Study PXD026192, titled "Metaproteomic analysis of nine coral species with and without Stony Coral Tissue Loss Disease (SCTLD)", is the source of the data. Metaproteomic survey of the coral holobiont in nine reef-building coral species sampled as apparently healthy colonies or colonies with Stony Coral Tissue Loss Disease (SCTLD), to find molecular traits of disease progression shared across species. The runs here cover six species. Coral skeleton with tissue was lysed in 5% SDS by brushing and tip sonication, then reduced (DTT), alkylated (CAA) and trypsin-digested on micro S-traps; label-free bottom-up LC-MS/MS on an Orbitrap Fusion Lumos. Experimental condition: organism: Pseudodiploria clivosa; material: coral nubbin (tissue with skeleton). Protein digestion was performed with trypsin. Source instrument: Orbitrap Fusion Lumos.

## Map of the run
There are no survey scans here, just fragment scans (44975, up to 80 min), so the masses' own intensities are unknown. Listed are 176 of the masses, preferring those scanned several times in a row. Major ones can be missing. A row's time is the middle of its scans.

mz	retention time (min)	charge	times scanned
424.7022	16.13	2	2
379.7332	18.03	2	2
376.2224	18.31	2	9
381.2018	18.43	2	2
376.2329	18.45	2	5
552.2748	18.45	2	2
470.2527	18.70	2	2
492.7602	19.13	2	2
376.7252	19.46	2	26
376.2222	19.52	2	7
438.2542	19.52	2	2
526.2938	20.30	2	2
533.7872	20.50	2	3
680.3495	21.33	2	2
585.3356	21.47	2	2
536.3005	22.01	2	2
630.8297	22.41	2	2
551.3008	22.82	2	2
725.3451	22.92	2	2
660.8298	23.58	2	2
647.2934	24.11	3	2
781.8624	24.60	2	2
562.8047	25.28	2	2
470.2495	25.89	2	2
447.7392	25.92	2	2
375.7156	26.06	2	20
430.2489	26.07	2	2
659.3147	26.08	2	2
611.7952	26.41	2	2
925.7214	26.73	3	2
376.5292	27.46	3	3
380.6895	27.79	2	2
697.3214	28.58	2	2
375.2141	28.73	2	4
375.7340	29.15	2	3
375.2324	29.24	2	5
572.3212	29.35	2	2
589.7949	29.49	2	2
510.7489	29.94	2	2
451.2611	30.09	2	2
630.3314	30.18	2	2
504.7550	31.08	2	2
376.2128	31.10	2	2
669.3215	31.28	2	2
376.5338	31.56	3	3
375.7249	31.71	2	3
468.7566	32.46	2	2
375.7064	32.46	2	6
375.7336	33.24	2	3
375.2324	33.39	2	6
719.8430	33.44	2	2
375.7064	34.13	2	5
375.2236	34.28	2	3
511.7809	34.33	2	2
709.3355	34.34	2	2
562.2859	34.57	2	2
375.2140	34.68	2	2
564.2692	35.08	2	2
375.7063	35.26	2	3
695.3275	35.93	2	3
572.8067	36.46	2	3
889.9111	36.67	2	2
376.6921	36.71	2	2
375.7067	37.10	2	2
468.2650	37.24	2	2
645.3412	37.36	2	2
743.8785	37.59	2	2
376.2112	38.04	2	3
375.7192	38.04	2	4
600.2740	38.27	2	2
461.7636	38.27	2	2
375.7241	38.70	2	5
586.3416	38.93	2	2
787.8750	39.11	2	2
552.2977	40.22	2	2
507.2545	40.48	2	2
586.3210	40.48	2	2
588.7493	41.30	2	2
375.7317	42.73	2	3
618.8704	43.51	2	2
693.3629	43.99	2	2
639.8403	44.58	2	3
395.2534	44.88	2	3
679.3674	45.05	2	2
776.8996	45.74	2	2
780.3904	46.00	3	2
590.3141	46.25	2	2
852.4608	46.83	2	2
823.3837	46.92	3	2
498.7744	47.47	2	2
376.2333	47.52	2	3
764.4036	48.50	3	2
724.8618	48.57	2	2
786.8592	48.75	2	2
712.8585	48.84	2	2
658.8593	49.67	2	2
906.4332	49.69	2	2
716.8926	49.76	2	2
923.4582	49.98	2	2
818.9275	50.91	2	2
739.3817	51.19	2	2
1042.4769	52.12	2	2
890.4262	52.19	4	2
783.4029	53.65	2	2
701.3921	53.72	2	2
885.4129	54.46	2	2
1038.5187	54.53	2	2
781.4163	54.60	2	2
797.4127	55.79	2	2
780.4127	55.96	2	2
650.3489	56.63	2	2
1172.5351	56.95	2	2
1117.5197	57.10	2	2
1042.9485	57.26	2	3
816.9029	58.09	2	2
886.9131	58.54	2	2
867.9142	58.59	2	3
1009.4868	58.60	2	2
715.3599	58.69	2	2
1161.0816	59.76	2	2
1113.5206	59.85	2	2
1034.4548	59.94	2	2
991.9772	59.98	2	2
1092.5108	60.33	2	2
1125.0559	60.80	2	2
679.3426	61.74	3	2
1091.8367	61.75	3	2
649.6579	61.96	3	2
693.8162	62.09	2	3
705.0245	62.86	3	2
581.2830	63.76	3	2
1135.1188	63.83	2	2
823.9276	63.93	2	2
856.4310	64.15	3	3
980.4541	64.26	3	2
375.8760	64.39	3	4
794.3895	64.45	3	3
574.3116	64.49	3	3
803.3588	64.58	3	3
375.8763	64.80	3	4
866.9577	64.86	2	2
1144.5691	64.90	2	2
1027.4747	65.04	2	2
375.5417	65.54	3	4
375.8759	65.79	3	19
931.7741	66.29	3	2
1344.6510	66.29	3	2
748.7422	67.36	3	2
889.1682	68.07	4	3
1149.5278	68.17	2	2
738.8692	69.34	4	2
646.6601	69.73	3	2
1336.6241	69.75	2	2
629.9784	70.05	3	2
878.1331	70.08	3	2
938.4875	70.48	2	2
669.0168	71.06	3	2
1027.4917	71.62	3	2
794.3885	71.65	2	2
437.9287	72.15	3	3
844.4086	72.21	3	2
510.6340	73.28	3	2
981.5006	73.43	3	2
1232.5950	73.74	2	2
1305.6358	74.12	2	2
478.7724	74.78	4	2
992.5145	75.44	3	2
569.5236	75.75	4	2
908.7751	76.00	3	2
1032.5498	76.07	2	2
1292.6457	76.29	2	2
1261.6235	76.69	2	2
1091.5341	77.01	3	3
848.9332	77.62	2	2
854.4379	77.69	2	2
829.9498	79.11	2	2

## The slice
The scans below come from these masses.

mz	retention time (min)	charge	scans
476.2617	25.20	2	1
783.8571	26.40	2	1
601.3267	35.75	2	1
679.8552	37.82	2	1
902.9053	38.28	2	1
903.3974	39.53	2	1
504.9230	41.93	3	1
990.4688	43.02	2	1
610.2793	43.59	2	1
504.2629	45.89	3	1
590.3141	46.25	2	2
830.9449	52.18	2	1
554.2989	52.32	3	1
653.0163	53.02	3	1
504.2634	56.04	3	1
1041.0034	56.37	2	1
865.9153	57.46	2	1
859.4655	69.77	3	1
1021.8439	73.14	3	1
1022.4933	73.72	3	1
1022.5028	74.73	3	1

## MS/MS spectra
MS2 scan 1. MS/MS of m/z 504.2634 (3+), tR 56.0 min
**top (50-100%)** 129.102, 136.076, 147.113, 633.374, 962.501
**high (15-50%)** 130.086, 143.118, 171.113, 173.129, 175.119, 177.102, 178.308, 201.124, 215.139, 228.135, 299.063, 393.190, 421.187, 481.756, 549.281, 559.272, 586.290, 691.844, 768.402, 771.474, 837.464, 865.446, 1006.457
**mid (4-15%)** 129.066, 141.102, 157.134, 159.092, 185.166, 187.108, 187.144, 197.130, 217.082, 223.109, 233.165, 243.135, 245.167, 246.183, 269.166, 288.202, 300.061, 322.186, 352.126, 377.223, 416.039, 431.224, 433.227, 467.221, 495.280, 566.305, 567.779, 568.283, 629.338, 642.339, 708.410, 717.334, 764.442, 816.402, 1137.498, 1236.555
Ion assignments: 147.113 -> y1, 768.402 -> y6, 865.446 -> y7, 433.227 -> y7^2, 962.501 -> y8, 481.756 -> y8^2, 691.844 -> y12^2, 549.281 -> b5, 129.102 -> y1-18, 130.086 -> y1-17, 421.187 -> int(PADH), 136.076 -> imm. Y
Top hit: KPADHPPYAE(+14.02)MIK, probability 0.35

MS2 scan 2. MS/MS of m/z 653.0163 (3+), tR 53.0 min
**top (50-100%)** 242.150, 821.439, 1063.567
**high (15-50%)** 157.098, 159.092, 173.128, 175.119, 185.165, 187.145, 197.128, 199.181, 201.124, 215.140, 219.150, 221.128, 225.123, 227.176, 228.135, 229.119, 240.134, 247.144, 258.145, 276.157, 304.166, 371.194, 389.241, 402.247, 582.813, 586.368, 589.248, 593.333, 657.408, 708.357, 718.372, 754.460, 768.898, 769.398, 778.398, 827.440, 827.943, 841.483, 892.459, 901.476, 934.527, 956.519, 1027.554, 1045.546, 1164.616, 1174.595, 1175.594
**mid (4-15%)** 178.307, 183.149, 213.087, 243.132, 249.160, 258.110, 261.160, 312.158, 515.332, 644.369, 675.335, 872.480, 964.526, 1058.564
Ion assignments: 175.119 -> y1, 402.247 -> y4, 515.332 -> y5, 586.368 -> y6, 657.408 -> y7, 754.460 -> y8, 841.483 -> y9, 956.519 -> y10, 1027.554 -> y11, 1164.616 -> y12, 582.813 -> y12^2, 827.440 -> y16^2, 157.098 -> b2, 304.166 -> b3, 778.398 -> b15^2, 768.898 -> y15-18^2, 892.459 -> y17-17^2, 769.398 -> b15-18^2, 228.135 -> int(LGG), 240.134 -> int(PAA), 242.150 -> int(ALG), 827.943 -> y16^2 M+1
Top hit: GVFVQYVHAN(+0.98)SPAALGGLR, probability 0.99

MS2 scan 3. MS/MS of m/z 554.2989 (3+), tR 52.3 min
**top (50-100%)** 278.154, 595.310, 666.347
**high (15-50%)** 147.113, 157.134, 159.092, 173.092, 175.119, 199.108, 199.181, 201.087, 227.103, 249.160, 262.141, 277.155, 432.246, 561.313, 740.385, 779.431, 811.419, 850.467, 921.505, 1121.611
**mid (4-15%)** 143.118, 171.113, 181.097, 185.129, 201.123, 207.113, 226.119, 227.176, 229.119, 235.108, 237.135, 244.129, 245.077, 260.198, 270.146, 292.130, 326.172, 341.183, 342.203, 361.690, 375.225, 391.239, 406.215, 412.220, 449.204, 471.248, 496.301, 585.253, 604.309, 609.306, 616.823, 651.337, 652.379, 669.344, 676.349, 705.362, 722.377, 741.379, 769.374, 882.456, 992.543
Ion assignments: 147.113 -> y1, 262.141 -> y2, 375.225 -> y3, 432.246 -> y4, 595.310 -> y5, 666.347 -> y6, 779.431 -> y7, 850.467 -> y8, 921.505 -> y9, 992.543 -> y10, 227.176 -> b2, 342.203 -> b3, 471.248 -> b4, 669.344 -> b6, 740.385 -> b7, 811.419 -> b8, 882.456 -> b9, 244.129 -> y2-18, 651.337 -> b6-18, 722.377 -> b7-18, 199.181 -> a2, 143.118 -> int(GI-28), 157.134 -> int(AI-28), 171.113 -> int(GI), 173.092 -> int(TA), 181.097 -> int(PT-18), 185.129 -> int(AI), 199.108 -> int(PT), 201.123 -> int(IN(+0.98)-28), 207.113 -> int(AY-28), 227.103 -> int(EP), 229.119 -> int(IN(+0.98)), 235.108 -> int(AY), 245.077 -> int(N(+0.98)E), 270.146 -> int(PTA), 292.130 -> int(AYG), 341.183 -> int(PTAA), 412.220 -> int(PTAAA), 449.204 -> int(YGIN(+0.98))
Top hit: IIN(+0.98)EPTAAAIAYGIN(+0.98)K, probability 0.99

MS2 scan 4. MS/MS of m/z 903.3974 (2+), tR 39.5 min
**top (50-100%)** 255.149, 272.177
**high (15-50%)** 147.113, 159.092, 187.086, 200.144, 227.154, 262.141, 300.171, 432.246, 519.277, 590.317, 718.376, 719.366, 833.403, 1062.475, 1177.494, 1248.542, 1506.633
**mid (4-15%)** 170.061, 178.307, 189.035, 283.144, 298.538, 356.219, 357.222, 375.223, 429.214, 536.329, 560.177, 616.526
Ion assignments: 147.113 -> y1, 262.141 -> y2, 375.223 -> y3, 432.246 -> y4, 519.277 -> y5, 590.317 -> y6, 718.376 -> y8, 833.403 -> y9, 1062.475 -> y11, 1177.494 -> y12, 1248.542 -> y13, 1506.633 -> y15, 300.171 -> b2, 429.214 -> b3, 272.177 -> a2, 159.092 -> imm. W
Top hit: WLEEADNN(+0.98)N(+0.98)GAASGIDK, probability 0.60 / WLEEADN(+0.98)NN(+0.98)GAASGIDK, probability 0.35

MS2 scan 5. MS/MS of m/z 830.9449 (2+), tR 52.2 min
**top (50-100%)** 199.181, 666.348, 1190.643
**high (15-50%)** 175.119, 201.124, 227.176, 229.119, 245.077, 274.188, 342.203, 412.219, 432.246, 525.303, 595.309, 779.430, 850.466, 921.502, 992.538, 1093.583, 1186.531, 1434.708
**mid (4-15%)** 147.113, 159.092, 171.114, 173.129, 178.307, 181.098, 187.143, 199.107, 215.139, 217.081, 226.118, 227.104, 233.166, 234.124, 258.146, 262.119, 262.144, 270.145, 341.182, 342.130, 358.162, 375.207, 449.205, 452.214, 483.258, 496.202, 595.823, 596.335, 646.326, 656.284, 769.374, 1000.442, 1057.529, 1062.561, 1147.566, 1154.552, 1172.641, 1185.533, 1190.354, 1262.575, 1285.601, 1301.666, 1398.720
Same neutral mass as scan 3, at another charge and at about the same time. Shared peaks include scan 3's y1, y4, y5, y6, y7, y8, y9 and y10.
Ion assignments: 147.113 -> y1, 432.246 -> y4, 595.309 -> y5, 666.348 -> y6, 779.430 -> y7, 850.466 -> y8, 921.502 -> y9, 992.538 -> y10, 1093.583 -> y11, 1190.643 -> y12, 595.823 -> y12^2, 1434.708 -> y14, 227.176 -> b2, 342.203 -> b3, 1172.641 -> y12-18, 1301.666 -> y13-18, 199.181 -> a2, 171.114 -> int(GI), 181.098 -> int(PT-18), 199.107 -> int(PT), 201.124 -> int(IN(+0.98)-28), 217.081 -> int(N(+0.98)E-28), 227.104 -> int(EP), 229.119 -> int(IN(+0.98)), 245.077 -> int(N(+0.98)E), 270.145 -> int(PTA), 341.182 -> int(PTAA), 342.130 -> int(N(+0.98)EP), 358.162 -> int(IN(+0.98)E), 412.219 -> int(PTAAA), 449.205 -> int(YGIN(+0.98)), 525.303 -> int(PTAAAI)
Top hit: IIN(+0.98)EPTAAAIAYGIN(+0.98)K, probability 0.99

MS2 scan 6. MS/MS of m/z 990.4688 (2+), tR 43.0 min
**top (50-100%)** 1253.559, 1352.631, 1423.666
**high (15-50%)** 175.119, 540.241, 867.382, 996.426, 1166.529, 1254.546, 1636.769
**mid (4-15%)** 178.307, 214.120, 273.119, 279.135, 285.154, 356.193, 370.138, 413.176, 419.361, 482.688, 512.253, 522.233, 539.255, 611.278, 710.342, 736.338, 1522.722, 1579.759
Ion assignments: 175.119 -> y1, 867.382 -> y7, 996.426 -> y8, 1166.529 -> y10, 1253.559 -> y11, 1352.631 -> y12, 1423.666 -> y13, 1522.722 -> y14, 1579.759 -> y15, 1636.769 -> y16, 273.119 -> b3, 539.255 -> b7-18, 540.241 -> b7-17, 611.278 -> b8-17, 710.342 -> b9-17, 214.120 -> int(GGV), 285.154 -> int(AGGV)
Top hit: ASNAGGVAVSGLEM(+15.99)TQ(+0.98)N(+0.98)SLR, probability 0.95

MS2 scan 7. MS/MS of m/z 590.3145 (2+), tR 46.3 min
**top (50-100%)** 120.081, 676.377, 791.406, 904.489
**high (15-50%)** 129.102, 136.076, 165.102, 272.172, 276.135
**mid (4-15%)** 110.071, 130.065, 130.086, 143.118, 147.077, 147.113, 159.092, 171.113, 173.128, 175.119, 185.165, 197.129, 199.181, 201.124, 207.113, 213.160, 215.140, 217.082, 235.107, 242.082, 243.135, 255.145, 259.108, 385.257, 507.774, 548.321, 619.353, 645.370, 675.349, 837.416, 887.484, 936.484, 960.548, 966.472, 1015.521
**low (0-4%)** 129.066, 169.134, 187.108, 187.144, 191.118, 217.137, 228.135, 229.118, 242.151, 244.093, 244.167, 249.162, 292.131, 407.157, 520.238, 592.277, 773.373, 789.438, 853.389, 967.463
Ion assignments: 175.119 -> y1, 272.172 -> y2, 385.257 -> y3, 548.321 -> y4, 619.353 -> y5, 676.377 -> y6, 791.406 -> y7, 904.489 -> y8, 276.135 -> b2, 255.145 -> y2-17, 1015.521 -> y9-17, 507.774 -> y9-18^2, 259.108 -> b2-17, 129.066 -> int(GA), 201.124 -> int(ID-28), 207.113 -> int(AY-28), 229.118 -> int(ID), 235.107 -> int(AY), 242.151 -> int(QI), 244.093 -> int(DGA), 292.131 -> int(GAY), 407.157 -> int(DGAY), 120.081 -> imm. F, 136.076 -> imm. Y
Top hit: FQIDGAYIPR, probability 0.99

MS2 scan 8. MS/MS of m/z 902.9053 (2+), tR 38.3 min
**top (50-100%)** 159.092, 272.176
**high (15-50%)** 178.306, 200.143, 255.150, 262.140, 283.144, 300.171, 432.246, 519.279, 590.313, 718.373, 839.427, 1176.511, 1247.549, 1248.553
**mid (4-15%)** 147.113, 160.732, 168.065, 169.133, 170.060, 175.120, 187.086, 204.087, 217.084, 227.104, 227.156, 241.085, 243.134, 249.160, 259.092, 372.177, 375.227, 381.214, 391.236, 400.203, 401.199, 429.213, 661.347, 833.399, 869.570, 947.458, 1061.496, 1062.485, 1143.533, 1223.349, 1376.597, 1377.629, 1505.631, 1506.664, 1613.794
Ion assignments: 147.113 -> y1, 262.140 -> y2, 375.227 -> y3, 432.246 -> y4, 519.279 -> y5, 590.313 -> y6, 661.347 -> y7, 718.373 -> y8, 833.399 -> y9, 1061.496 -> y11, 1176.511 -> y12, 1247.549 -> y13, 1376.597 -> y14, 1505.631 -> y15, 300.171 -> b2, 429.213 -> b3, 272.176 -> a2, 243.134 -> int(LE), 259.092 -> int(EE), 372.177 -> int(LEE), 159.092 -> imm. W, 1248.553 -> y13 M+1
Top hit: WLEEADNNN(+0.98)GAASGIDK, probability 0.98

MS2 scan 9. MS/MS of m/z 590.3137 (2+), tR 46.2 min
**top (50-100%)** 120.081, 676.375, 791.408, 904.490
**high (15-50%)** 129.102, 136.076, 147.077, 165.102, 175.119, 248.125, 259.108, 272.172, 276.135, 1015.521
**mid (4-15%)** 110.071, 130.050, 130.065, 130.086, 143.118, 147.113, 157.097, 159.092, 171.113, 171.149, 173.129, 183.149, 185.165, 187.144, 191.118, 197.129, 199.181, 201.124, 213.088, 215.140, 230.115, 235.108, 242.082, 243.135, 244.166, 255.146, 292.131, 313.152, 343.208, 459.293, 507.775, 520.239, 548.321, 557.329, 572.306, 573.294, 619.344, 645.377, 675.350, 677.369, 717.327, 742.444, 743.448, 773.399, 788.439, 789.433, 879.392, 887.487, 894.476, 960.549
The same precursor as scan 7 and at about the same time. The peaks in common include scan 7's b2, y1, y2, y4, y6, y7 and y8.
Ion assignments: 175.119 -> y1, 272.172 -> y2, 548.321 -> y4, 676.375 -> y6, 791.408 -> y7, 904.490 -> y8, 276.135 -> b2, 255.146 -> y2-17, 773.399 -> y7-18, 1015.521 -> y9-17, 507.775 -> y9-18^2, 259.108 -> b2-17, 235.108 -> int(AY), 292.131 -> int(GAY), 120.081 -> imm. F, 136.076 -> imm. Y
Top hit: FQIDGAYIPR, probability 0.99

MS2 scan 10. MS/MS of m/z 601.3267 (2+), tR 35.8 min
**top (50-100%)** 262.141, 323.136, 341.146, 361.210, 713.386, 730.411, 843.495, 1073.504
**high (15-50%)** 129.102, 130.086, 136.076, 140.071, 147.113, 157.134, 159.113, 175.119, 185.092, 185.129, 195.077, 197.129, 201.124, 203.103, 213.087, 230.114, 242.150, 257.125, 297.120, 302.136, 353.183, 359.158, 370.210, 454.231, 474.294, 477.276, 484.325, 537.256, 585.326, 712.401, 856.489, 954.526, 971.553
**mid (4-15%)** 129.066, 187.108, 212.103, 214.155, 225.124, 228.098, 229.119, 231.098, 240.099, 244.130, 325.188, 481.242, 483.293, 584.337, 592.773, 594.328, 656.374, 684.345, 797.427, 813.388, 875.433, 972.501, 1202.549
Ion assignments: 147.113 -> y1, 262.141 -> y2, 361.210 -> y3, 474.294 -> y4, 730.411 -> y6, 843.495 -> y7, 971.553 -> y8, 231.098 -> b2, 359.158 -> b3, 129.102 -> y1-18, 130.086 -> y1-17, 244.130 -> y2-18, 584.337 -> y5-18, 585.326 -> y5-17, 712.401 -> y6-18, 713.386 -> y6-17, 954.526 -> y8-17, 477.276 -> y8-18^2, 213.087 -> b2-18, 341.146 -> b3-18, 454.231 -> b4-18, 203.103 -> a2, 212.103 -> int(TQ-18), 214.155 -> int(QL-28), 230.114 -> int(TQ), 242.150 -> int(QL), 257.125 -> int(QQ), 370.210 -> int(QLQ), 483.293 -> int(LQQI)
Top hit: ETQLQQIVDK, probability 0.99

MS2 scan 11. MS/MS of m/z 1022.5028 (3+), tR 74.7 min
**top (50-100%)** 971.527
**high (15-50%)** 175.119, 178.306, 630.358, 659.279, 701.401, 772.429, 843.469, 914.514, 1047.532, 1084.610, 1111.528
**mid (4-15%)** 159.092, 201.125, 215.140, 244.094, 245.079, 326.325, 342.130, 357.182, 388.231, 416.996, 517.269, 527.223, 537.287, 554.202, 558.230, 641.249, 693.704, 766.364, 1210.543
Ion assignments: 175.119 -> y1, 388.231 -> y4, 517.269 -> y5, 630.358 -> y6, 701.401 -> y7, 772.429 -> y8, 843.469 -> y9, 914.514 -> y10, 971.527 -> y11, 1084.610 -> y12, 659.279 -> b6, 527.223 -> b5-18, 245.079 -> int(ED), 342.130 -> int(PED), 159.092 -> imm. W
Top hit: GSDWVNPEDPNVIAEN(+0.98)ELLGAAAAIEAAAR isolated at M+1, probability 0.45 / GSDWVNPEDPN(+0.98)VIAENELLGAAAAIEAAAR isolated at M+1, probability 0.45

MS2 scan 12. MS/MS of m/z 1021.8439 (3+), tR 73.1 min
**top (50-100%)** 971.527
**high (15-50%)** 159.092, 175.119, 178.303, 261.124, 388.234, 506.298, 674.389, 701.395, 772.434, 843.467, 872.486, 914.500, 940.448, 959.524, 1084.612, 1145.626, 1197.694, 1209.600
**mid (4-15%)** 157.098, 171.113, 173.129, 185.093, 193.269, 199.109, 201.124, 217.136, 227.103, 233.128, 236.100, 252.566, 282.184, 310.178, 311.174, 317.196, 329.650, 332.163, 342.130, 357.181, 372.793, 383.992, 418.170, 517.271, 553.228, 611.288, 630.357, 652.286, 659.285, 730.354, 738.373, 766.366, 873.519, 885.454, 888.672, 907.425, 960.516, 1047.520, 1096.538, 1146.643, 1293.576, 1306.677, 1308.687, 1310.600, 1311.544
Ion assignments: 175.119 -> y1, 317.196 -> y3, 388.234 -> y4, 517.271 -> y5, 630.357 -> y6, 701.395 -> y7, 772.434 -> y8, 843.467 -> y9, 914.500 -> y10, 971.527 -> y11, 1084.612 -> y12, 1197.694 -> y13, 659.285 -> b6, 311.174 -> int(VNP), 342.130 -> int(PED), 553.228 -> int(PEDPN), 159.092 -> imm. W
Top hit: GSDWVNPEDPNVIAENELLGAAAAIEAAAR, probability 0.90

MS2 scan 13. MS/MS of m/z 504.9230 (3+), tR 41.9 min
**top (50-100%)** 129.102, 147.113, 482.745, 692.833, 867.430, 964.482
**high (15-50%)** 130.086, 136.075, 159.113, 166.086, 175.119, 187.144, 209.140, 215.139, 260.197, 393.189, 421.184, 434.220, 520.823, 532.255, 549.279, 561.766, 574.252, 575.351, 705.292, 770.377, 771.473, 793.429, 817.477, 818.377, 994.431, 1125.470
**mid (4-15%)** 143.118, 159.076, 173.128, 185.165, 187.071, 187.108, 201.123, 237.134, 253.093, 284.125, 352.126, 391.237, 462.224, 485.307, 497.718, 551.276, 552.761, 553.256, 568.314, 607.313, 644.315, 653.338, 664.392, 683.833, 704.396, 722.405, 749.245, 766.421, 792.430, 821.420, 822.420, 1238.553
Ion assignments: 147.113 -> y1, 260.197 -> y2, 607.313 -> y5, 770.377 -> y6, 867.430 -> y7, 434.220 -> y7^2, 964.482 -> y8, 482.745 -> y8^2, 551.276 -> y9^2, 692.833 -> y12^2, 462.224 -> y12^3, 549.279 -> b5, 683.833 -> b12^2, 129.102 -> y1-18, 130.086 -> y1-17, 532.255 -> b5-17, 159.076 -> int(AD-28), 187.071 -> int(AD), 253.093 -> int(DH), 284.125 -> int(PAD), 421.184 -> int(PADH), 705.292 -> int(PPYAEM(+15.99)), 136.075 -> imm. Y
Top hit: KPADHPPYAEM(+15.99)IK, probability 0.99

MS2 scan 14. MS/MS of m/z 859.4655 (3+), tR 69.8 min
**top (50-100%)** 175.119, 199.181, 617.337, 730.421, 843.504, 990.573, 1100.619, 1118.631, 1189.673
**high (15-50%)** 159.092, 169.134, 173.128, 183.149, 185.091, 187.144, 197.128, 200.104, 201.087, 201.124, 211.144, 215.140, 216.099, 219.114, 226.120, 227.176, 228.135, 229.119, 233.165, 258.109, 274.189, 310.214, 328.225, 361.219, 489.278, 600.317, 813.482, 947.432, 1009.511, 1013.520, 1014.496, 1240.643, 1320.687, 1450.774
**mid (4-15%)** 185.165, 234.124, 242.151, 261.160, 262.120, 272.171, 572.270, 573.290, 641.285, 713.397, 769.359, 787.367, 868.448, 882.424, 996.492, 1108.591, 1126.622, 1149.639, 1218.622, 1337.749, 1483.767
Ion assignments: 175.119 -> y1, 274.189 -> y2, 361.219 -> y3, 489.278 -> y4, 617.337 -> y5, 730.421 -> y6, 843.504 -> y7, 990.573 -> y8, 1118.631 -> y9, 1189.673 -> y10, 1450.774 -> y12, 227.176 -> b2, 328.225 -> b3, 1013.520 -> b10, 1126.622 -> b11, 1240.643 -> b12, 600.317 -> y5-17, 713.397 -> y6-17, 1100.619 -> y9-18, 310.214 -> b3-18, 868.448 -> b9-17, 996.492 -> b10-17, 1108.591 -> b11-18, 199.181 -> a2, 187.144 -> int(IT-28), 197.128 -> int(IT-18), 200.104 -> int(AQ), 215.140 -> int(IT), 216.099 -> int(QS), 219.114 -> int(FA), 228.135 -> int(IN), 233.165 -> int(FL-28), 234.124 -> int(NF-28), 242.151 -> int(QI), 261.160 -> int(FL), 262.120 -> int(NF)
Top hit: IITIGGN(+0.98)QSQINFAQFLLQQSVR, probability 0.80 / IITIGGNQ(+0.98)SQINFAQFLLQQSVR, probability 0.10 / IITIGGNQSQ(+0.98)INFAQFLLQQSVR, probability 0.05

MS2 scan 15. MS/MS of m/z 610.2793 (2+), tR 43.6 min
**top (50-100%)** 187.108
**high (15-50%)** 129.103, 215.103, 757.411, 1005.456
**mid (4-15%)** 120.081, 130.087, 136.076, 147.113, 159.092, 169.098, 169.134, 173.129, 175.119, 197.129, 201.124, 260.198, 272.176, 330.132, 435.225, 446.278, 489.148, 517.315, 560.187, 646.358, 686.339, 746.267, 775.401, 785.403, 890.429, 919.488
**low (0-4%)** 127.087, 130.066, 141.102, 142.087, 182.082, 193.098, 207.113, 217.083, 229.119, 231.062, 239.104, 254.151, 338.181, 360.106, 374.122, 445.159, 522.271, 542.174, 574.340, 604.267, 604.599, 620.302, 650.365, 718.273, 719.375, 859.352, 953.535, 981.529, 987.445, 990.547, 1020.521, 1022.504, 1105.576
Ion assignments: -
Top hit: unidentified

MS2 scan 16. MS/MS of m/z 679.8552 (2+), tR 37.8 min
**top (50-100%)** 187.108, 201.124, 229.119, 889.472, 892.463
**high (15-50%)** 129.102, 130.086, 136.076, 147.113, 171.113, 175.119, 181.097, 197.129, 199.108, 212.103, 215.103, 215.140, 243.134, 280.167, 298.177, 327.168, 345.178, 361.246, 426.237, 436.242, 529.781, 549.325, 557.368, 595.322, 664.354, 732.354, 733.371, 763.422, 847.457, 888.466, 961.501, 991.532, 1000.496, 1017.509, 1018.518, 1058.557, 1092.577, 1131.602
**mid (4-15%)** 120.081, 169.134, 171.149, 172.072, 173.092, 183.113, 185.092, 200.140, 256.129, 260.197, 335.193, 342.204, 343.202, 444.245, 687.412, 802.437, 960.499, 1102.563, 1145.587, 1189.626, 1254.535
Ion assignments: 147.113 -> y1, 260.197 -> y2, 361.246 -> y3, 557.368 -> y5, 888.466 -> y8, 1017.509 -> y9, 229.119 -> b2, 342.204 -> b3, 129.102 -> y1-18, 130.086 -> y1-17, 335.193 -> y6-17^2, 201.124 -> a2, 280.167 -> int(PVT-18), 298.177 -> int(PVT)
Top hit: VELESDEPVTIK, probability 0.99

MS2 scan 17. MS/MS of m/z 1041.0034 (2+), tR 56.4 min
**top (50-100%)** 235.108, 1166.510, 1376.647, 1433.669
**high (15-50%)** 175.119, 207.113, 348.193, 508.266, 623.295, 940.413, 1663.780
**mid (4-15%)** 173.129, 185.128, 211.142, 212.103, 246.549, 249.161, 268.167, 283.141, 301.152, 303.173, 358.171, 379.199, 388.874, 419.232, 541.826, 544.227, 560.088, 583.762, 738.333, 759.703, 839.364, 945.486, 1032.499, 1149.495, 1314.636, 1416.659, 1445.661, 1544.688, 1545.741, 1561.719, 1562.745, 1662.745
Ion assignments: 175.119 -> y1, 508.266 -> y3, 623.295 -> y4, 738.333 -> y5, 839.364 -> y6, 940.413 -> y7, 1166.510 -> y9, 583.762 -> y9^2, 1376.647 -> y11, 1433.669 -> y12, 1561.719 -> y13, 1662.745 -> y14, 235.108 -> b2, 348.193 -> b3, 419.232 -> b4, 1149.495 -> y9-17, 1416.659 -> y12-17, 1544.688 -> y13-17, 207.113 -> a2, 1032.499 -> precursor-17^2, 185.128 -> int(IA), 211.142 -> int(PL), 268.167 -> int(GPL), 283.141 -> int(QGP), 301.152 -> int(ATQ), 358.171 -> int(ATQG), 544.227 -> int(PETTD)
Top hit: AYIATQGPLPETTDDFWR, probability 0.99

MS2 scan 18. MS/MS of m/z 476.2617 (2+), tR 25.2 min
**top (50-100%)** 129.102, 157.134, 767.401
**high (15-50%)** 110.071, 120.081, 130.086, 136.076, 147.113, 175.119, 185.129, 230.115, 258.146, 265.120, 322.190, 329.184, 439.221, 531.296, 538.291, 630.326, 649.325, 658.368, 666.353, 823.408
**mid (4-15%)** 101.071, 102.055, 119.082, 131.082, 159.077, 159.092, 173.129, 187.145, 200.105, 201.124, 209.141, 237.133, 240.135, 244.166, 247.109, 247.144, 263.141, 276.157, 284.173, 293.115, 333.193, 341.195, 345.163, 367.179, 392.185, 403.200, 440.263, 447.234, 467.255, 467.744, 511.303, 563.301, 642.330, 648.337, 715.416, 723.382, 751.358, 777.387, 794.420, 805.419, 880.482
Ion assignments: 147.113 -> y1, 276.157 -> y2, 439.221 -> y3, 538.291 -> y4, 666.353 -> y5, 767.401 -> y6, 880.482 -> y7, 185.129 -> b2, 805.419 -> b7, 129.102 -> y1-18, 130.086 -> y1-17, 258.146 -> y2-18, 648.337 -> y5-18, 649.325 -> y5-17, 658.368 -> b6-18, 157.134 -> a2, 467.255 -> precursor-18^2, 467.744 -> precursor-17^2, 230.115 -> int(TQ), 263.141 -> int(VY), 265.120 -> int(YE-28), 293.115 -> int(YE), 329.184 -> int(TQV), 392.185 -> int(VYE), 101.071 -> imm. Q, 102.055 -> imm. E, 136.076 -> imm. Y
Top hit: ALTQVYEK, probability 0.99

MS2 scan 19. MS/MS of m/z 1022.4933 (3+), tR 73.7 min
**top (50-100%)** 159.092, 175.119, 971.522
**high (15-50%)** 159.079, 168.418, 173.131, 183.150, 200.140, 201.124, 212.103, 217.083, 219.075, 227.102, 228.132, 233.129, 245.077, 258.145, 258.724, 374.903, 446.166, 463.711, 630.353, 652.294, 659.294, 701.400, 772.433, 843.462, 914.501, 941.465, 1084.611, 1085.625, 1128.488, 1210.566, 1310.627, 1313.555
Ion assignments: 175.119 -> y1, 630.353 -> y6, 701.400 -> y7, 772.433 -> y8, 843.462 -> y9, 914.501 -> y10, 971.522 -> y11, 1084.611 -> y12, 446.166 -> b4, 212.103 -> int(NP), 217.083 -> int(ED-28), 227.102 -> int(PE), 245.077 -> int(ED), 159.092 -> imm. W
Top hit: GSDWVNPEDPN(+0.98)VIAEN(+0.98)ELLGAAAAIEAAAR, probability 0.25 / GSDWVN(+0.98)PEDPN(+0.98)VIAENELLGAAAAIEAAAR, probability 0.25 / GSDWVN(+0.98)PEDPNVIAEN(+0.98)ELLGAAAAIEAAAR, probability 0.25

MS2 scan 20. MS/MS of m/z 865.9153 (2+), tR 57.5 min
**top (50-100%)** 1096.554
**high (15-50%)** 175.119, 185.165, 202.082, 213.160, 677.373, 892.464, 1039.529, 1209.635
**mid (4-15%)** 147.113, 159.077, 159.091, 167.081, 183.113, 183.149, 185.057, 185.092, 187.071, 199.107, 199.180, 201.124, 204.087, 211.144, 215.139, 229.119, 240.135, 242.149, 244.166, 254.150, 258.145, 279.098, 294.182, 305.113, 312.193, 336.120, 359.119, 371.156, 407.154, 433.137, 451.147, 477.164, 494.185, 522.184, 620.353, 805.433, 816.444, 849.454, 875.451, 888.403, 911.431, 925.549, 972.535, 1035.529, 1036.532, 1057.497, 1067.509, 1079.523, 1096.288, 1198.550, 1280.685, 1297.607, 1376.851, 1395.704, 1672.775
Ion assignments: 175.119 -> y1, 620.353 -> y5, 677.373 -> y6, 805.433 -> y7, 892.464 -> y8, 1039.529 -> y9, 1096.554 -> y10, 1209.635 -> y11, 1280.685 -> y12, 1395.704 -> y13, 336.120 -> b3, 451.147 -> b4, 522.184 -> b5, 1079.523 -> y10-17, 433.137 -> b4-18, 494.185 -> a5, 159.077 -> int(N(+0.98)A-28), 187.071 -> int(N(+0.98)A), 242.149 -> int(ALG), 279.098 -> int(YN(+0.98)), 407.154 -> int(GYN(+0.98)A)
Top hit: N(+0.98)GYN(+0.98)ALGFSQGGQFLR, probability 0.95

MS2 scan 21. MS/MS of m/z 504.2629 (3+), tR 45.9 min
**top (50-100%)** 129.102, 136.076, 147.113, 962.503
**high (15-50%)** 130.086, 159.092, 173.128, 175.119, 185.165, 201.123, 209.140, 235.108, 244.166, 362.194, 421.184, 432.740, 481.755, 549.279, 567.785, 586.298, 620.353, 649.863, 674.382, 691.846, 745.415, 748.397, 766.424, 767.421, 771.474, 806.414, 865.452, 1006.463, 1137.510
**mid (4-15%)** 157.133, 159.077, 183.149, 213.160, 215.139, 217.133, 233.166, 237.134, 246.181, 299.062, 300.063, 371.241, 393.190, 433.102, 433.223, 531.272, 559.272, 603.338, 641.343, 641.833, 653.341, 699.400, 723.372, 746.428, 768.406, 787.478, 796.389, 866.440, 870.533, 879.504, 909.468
Ion assignments: 147.113 -> y1, 768.406 -> y6, 865.452 -> y7, 433.223 -> y7^2, 962.503 -> y8, 481.755 -> y8^2, 691.846 -> y12^2, 549.279 -> b5, 129.102 -> y1-18, 130.086 -> y1-17, 531.272 -> b5-18, 421.184 -> int(PADH), 136.076 -> imm. Y
Top hit: KPADHPPYAE(+14.02)MIK, probability 0.35

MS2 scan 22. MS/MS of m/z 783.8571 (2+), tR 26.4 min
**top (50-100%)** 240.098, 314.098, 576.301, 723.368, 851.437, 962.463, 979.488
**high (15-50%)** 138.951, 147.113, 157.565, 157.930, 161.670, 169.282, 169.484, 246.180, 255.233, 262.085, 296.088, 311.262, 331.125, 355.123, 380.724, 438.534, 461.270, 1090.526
Ion assignments: 147.113 -> y1, 246.180 -> y2, 461.270 -> y4, 576.301 -> y5, 723.368 -> y6, 851.437 -> y7, 979.488 -> y8, 962.463 -> y8-17, 1090.526 -> y9-17, 314.098 -> b3-18, 331.125 -> int(SN(+0.98)Q)
Top hit: ESN(+0.98)QQQQFN(+0.98)TNVK, probability 0.80 / ESNQ(+0.98)QQQFN(+0.98)TNVK, probability 0.10 / ESN(+0.98)QQQQFNTN(+0.98)VK, probability 0.05

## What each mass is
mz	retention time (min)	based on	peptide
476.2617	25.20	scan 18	ALTQVYEK
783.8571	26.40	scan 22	ESN(+0.98)QQQQFN(+0.98)TNVK (site uncertain)
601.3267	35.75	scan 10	ETQLQQIVDK
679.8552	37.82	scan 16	VELESDEPVTIK
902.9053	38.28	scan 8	WLEEADNNN(+0.98)GAASGIDK
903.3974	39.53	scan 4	WLEEADNN(+0.98)N(+0.98)GAASGIDK (site uncertain)
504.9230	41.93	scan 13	KPADHPPYAEM(+15.99)IK
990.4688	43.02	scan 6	ASNAGGVAVSGLEM(+15.99)TQ(+0.98)N(+0.98)SLR
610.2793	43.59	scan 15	unassigned
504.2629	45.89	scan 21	KPADHPPYAE(+14.02)MIK (only a guess)
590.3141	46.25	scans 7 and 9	FQIDGAYIPR
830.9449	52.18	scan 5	IIN(+0.98)EPTAAAIAYGIN(+0.98)K
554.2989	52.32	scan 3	IIN(+0.98)EPTAAAIAYGIN(+0.98)K
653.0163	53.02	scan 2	GVFVQYVHAN(+0.98)SPAALGGLR
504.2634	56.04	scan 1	KPADHPPYAE(+14.02)MIK (only a guess)
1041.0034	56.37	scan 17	AYIATQGPLPETTDDFWR
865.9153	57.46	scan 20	N(+0.98)GYN(+0.98)ALGFSQGGQFLR
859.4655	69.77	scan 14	IITIGGN(+0.98)QSQINFAQFLLQQSVR (site uncertain)
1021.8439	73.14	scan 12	GSDWVNPEDPNVIAENELLGAAAAIEAAAR
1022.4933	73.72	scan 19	GSDWVNPEDPN(+0.98)VIAEN(+0.98)ELLGAAAAIEAAAR (only a guess)
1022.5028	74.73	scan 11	GSDWVNPEDPNVIAEN(+0.98)ELLGAAAAIEAAAR isolated at M+1 (uncertain)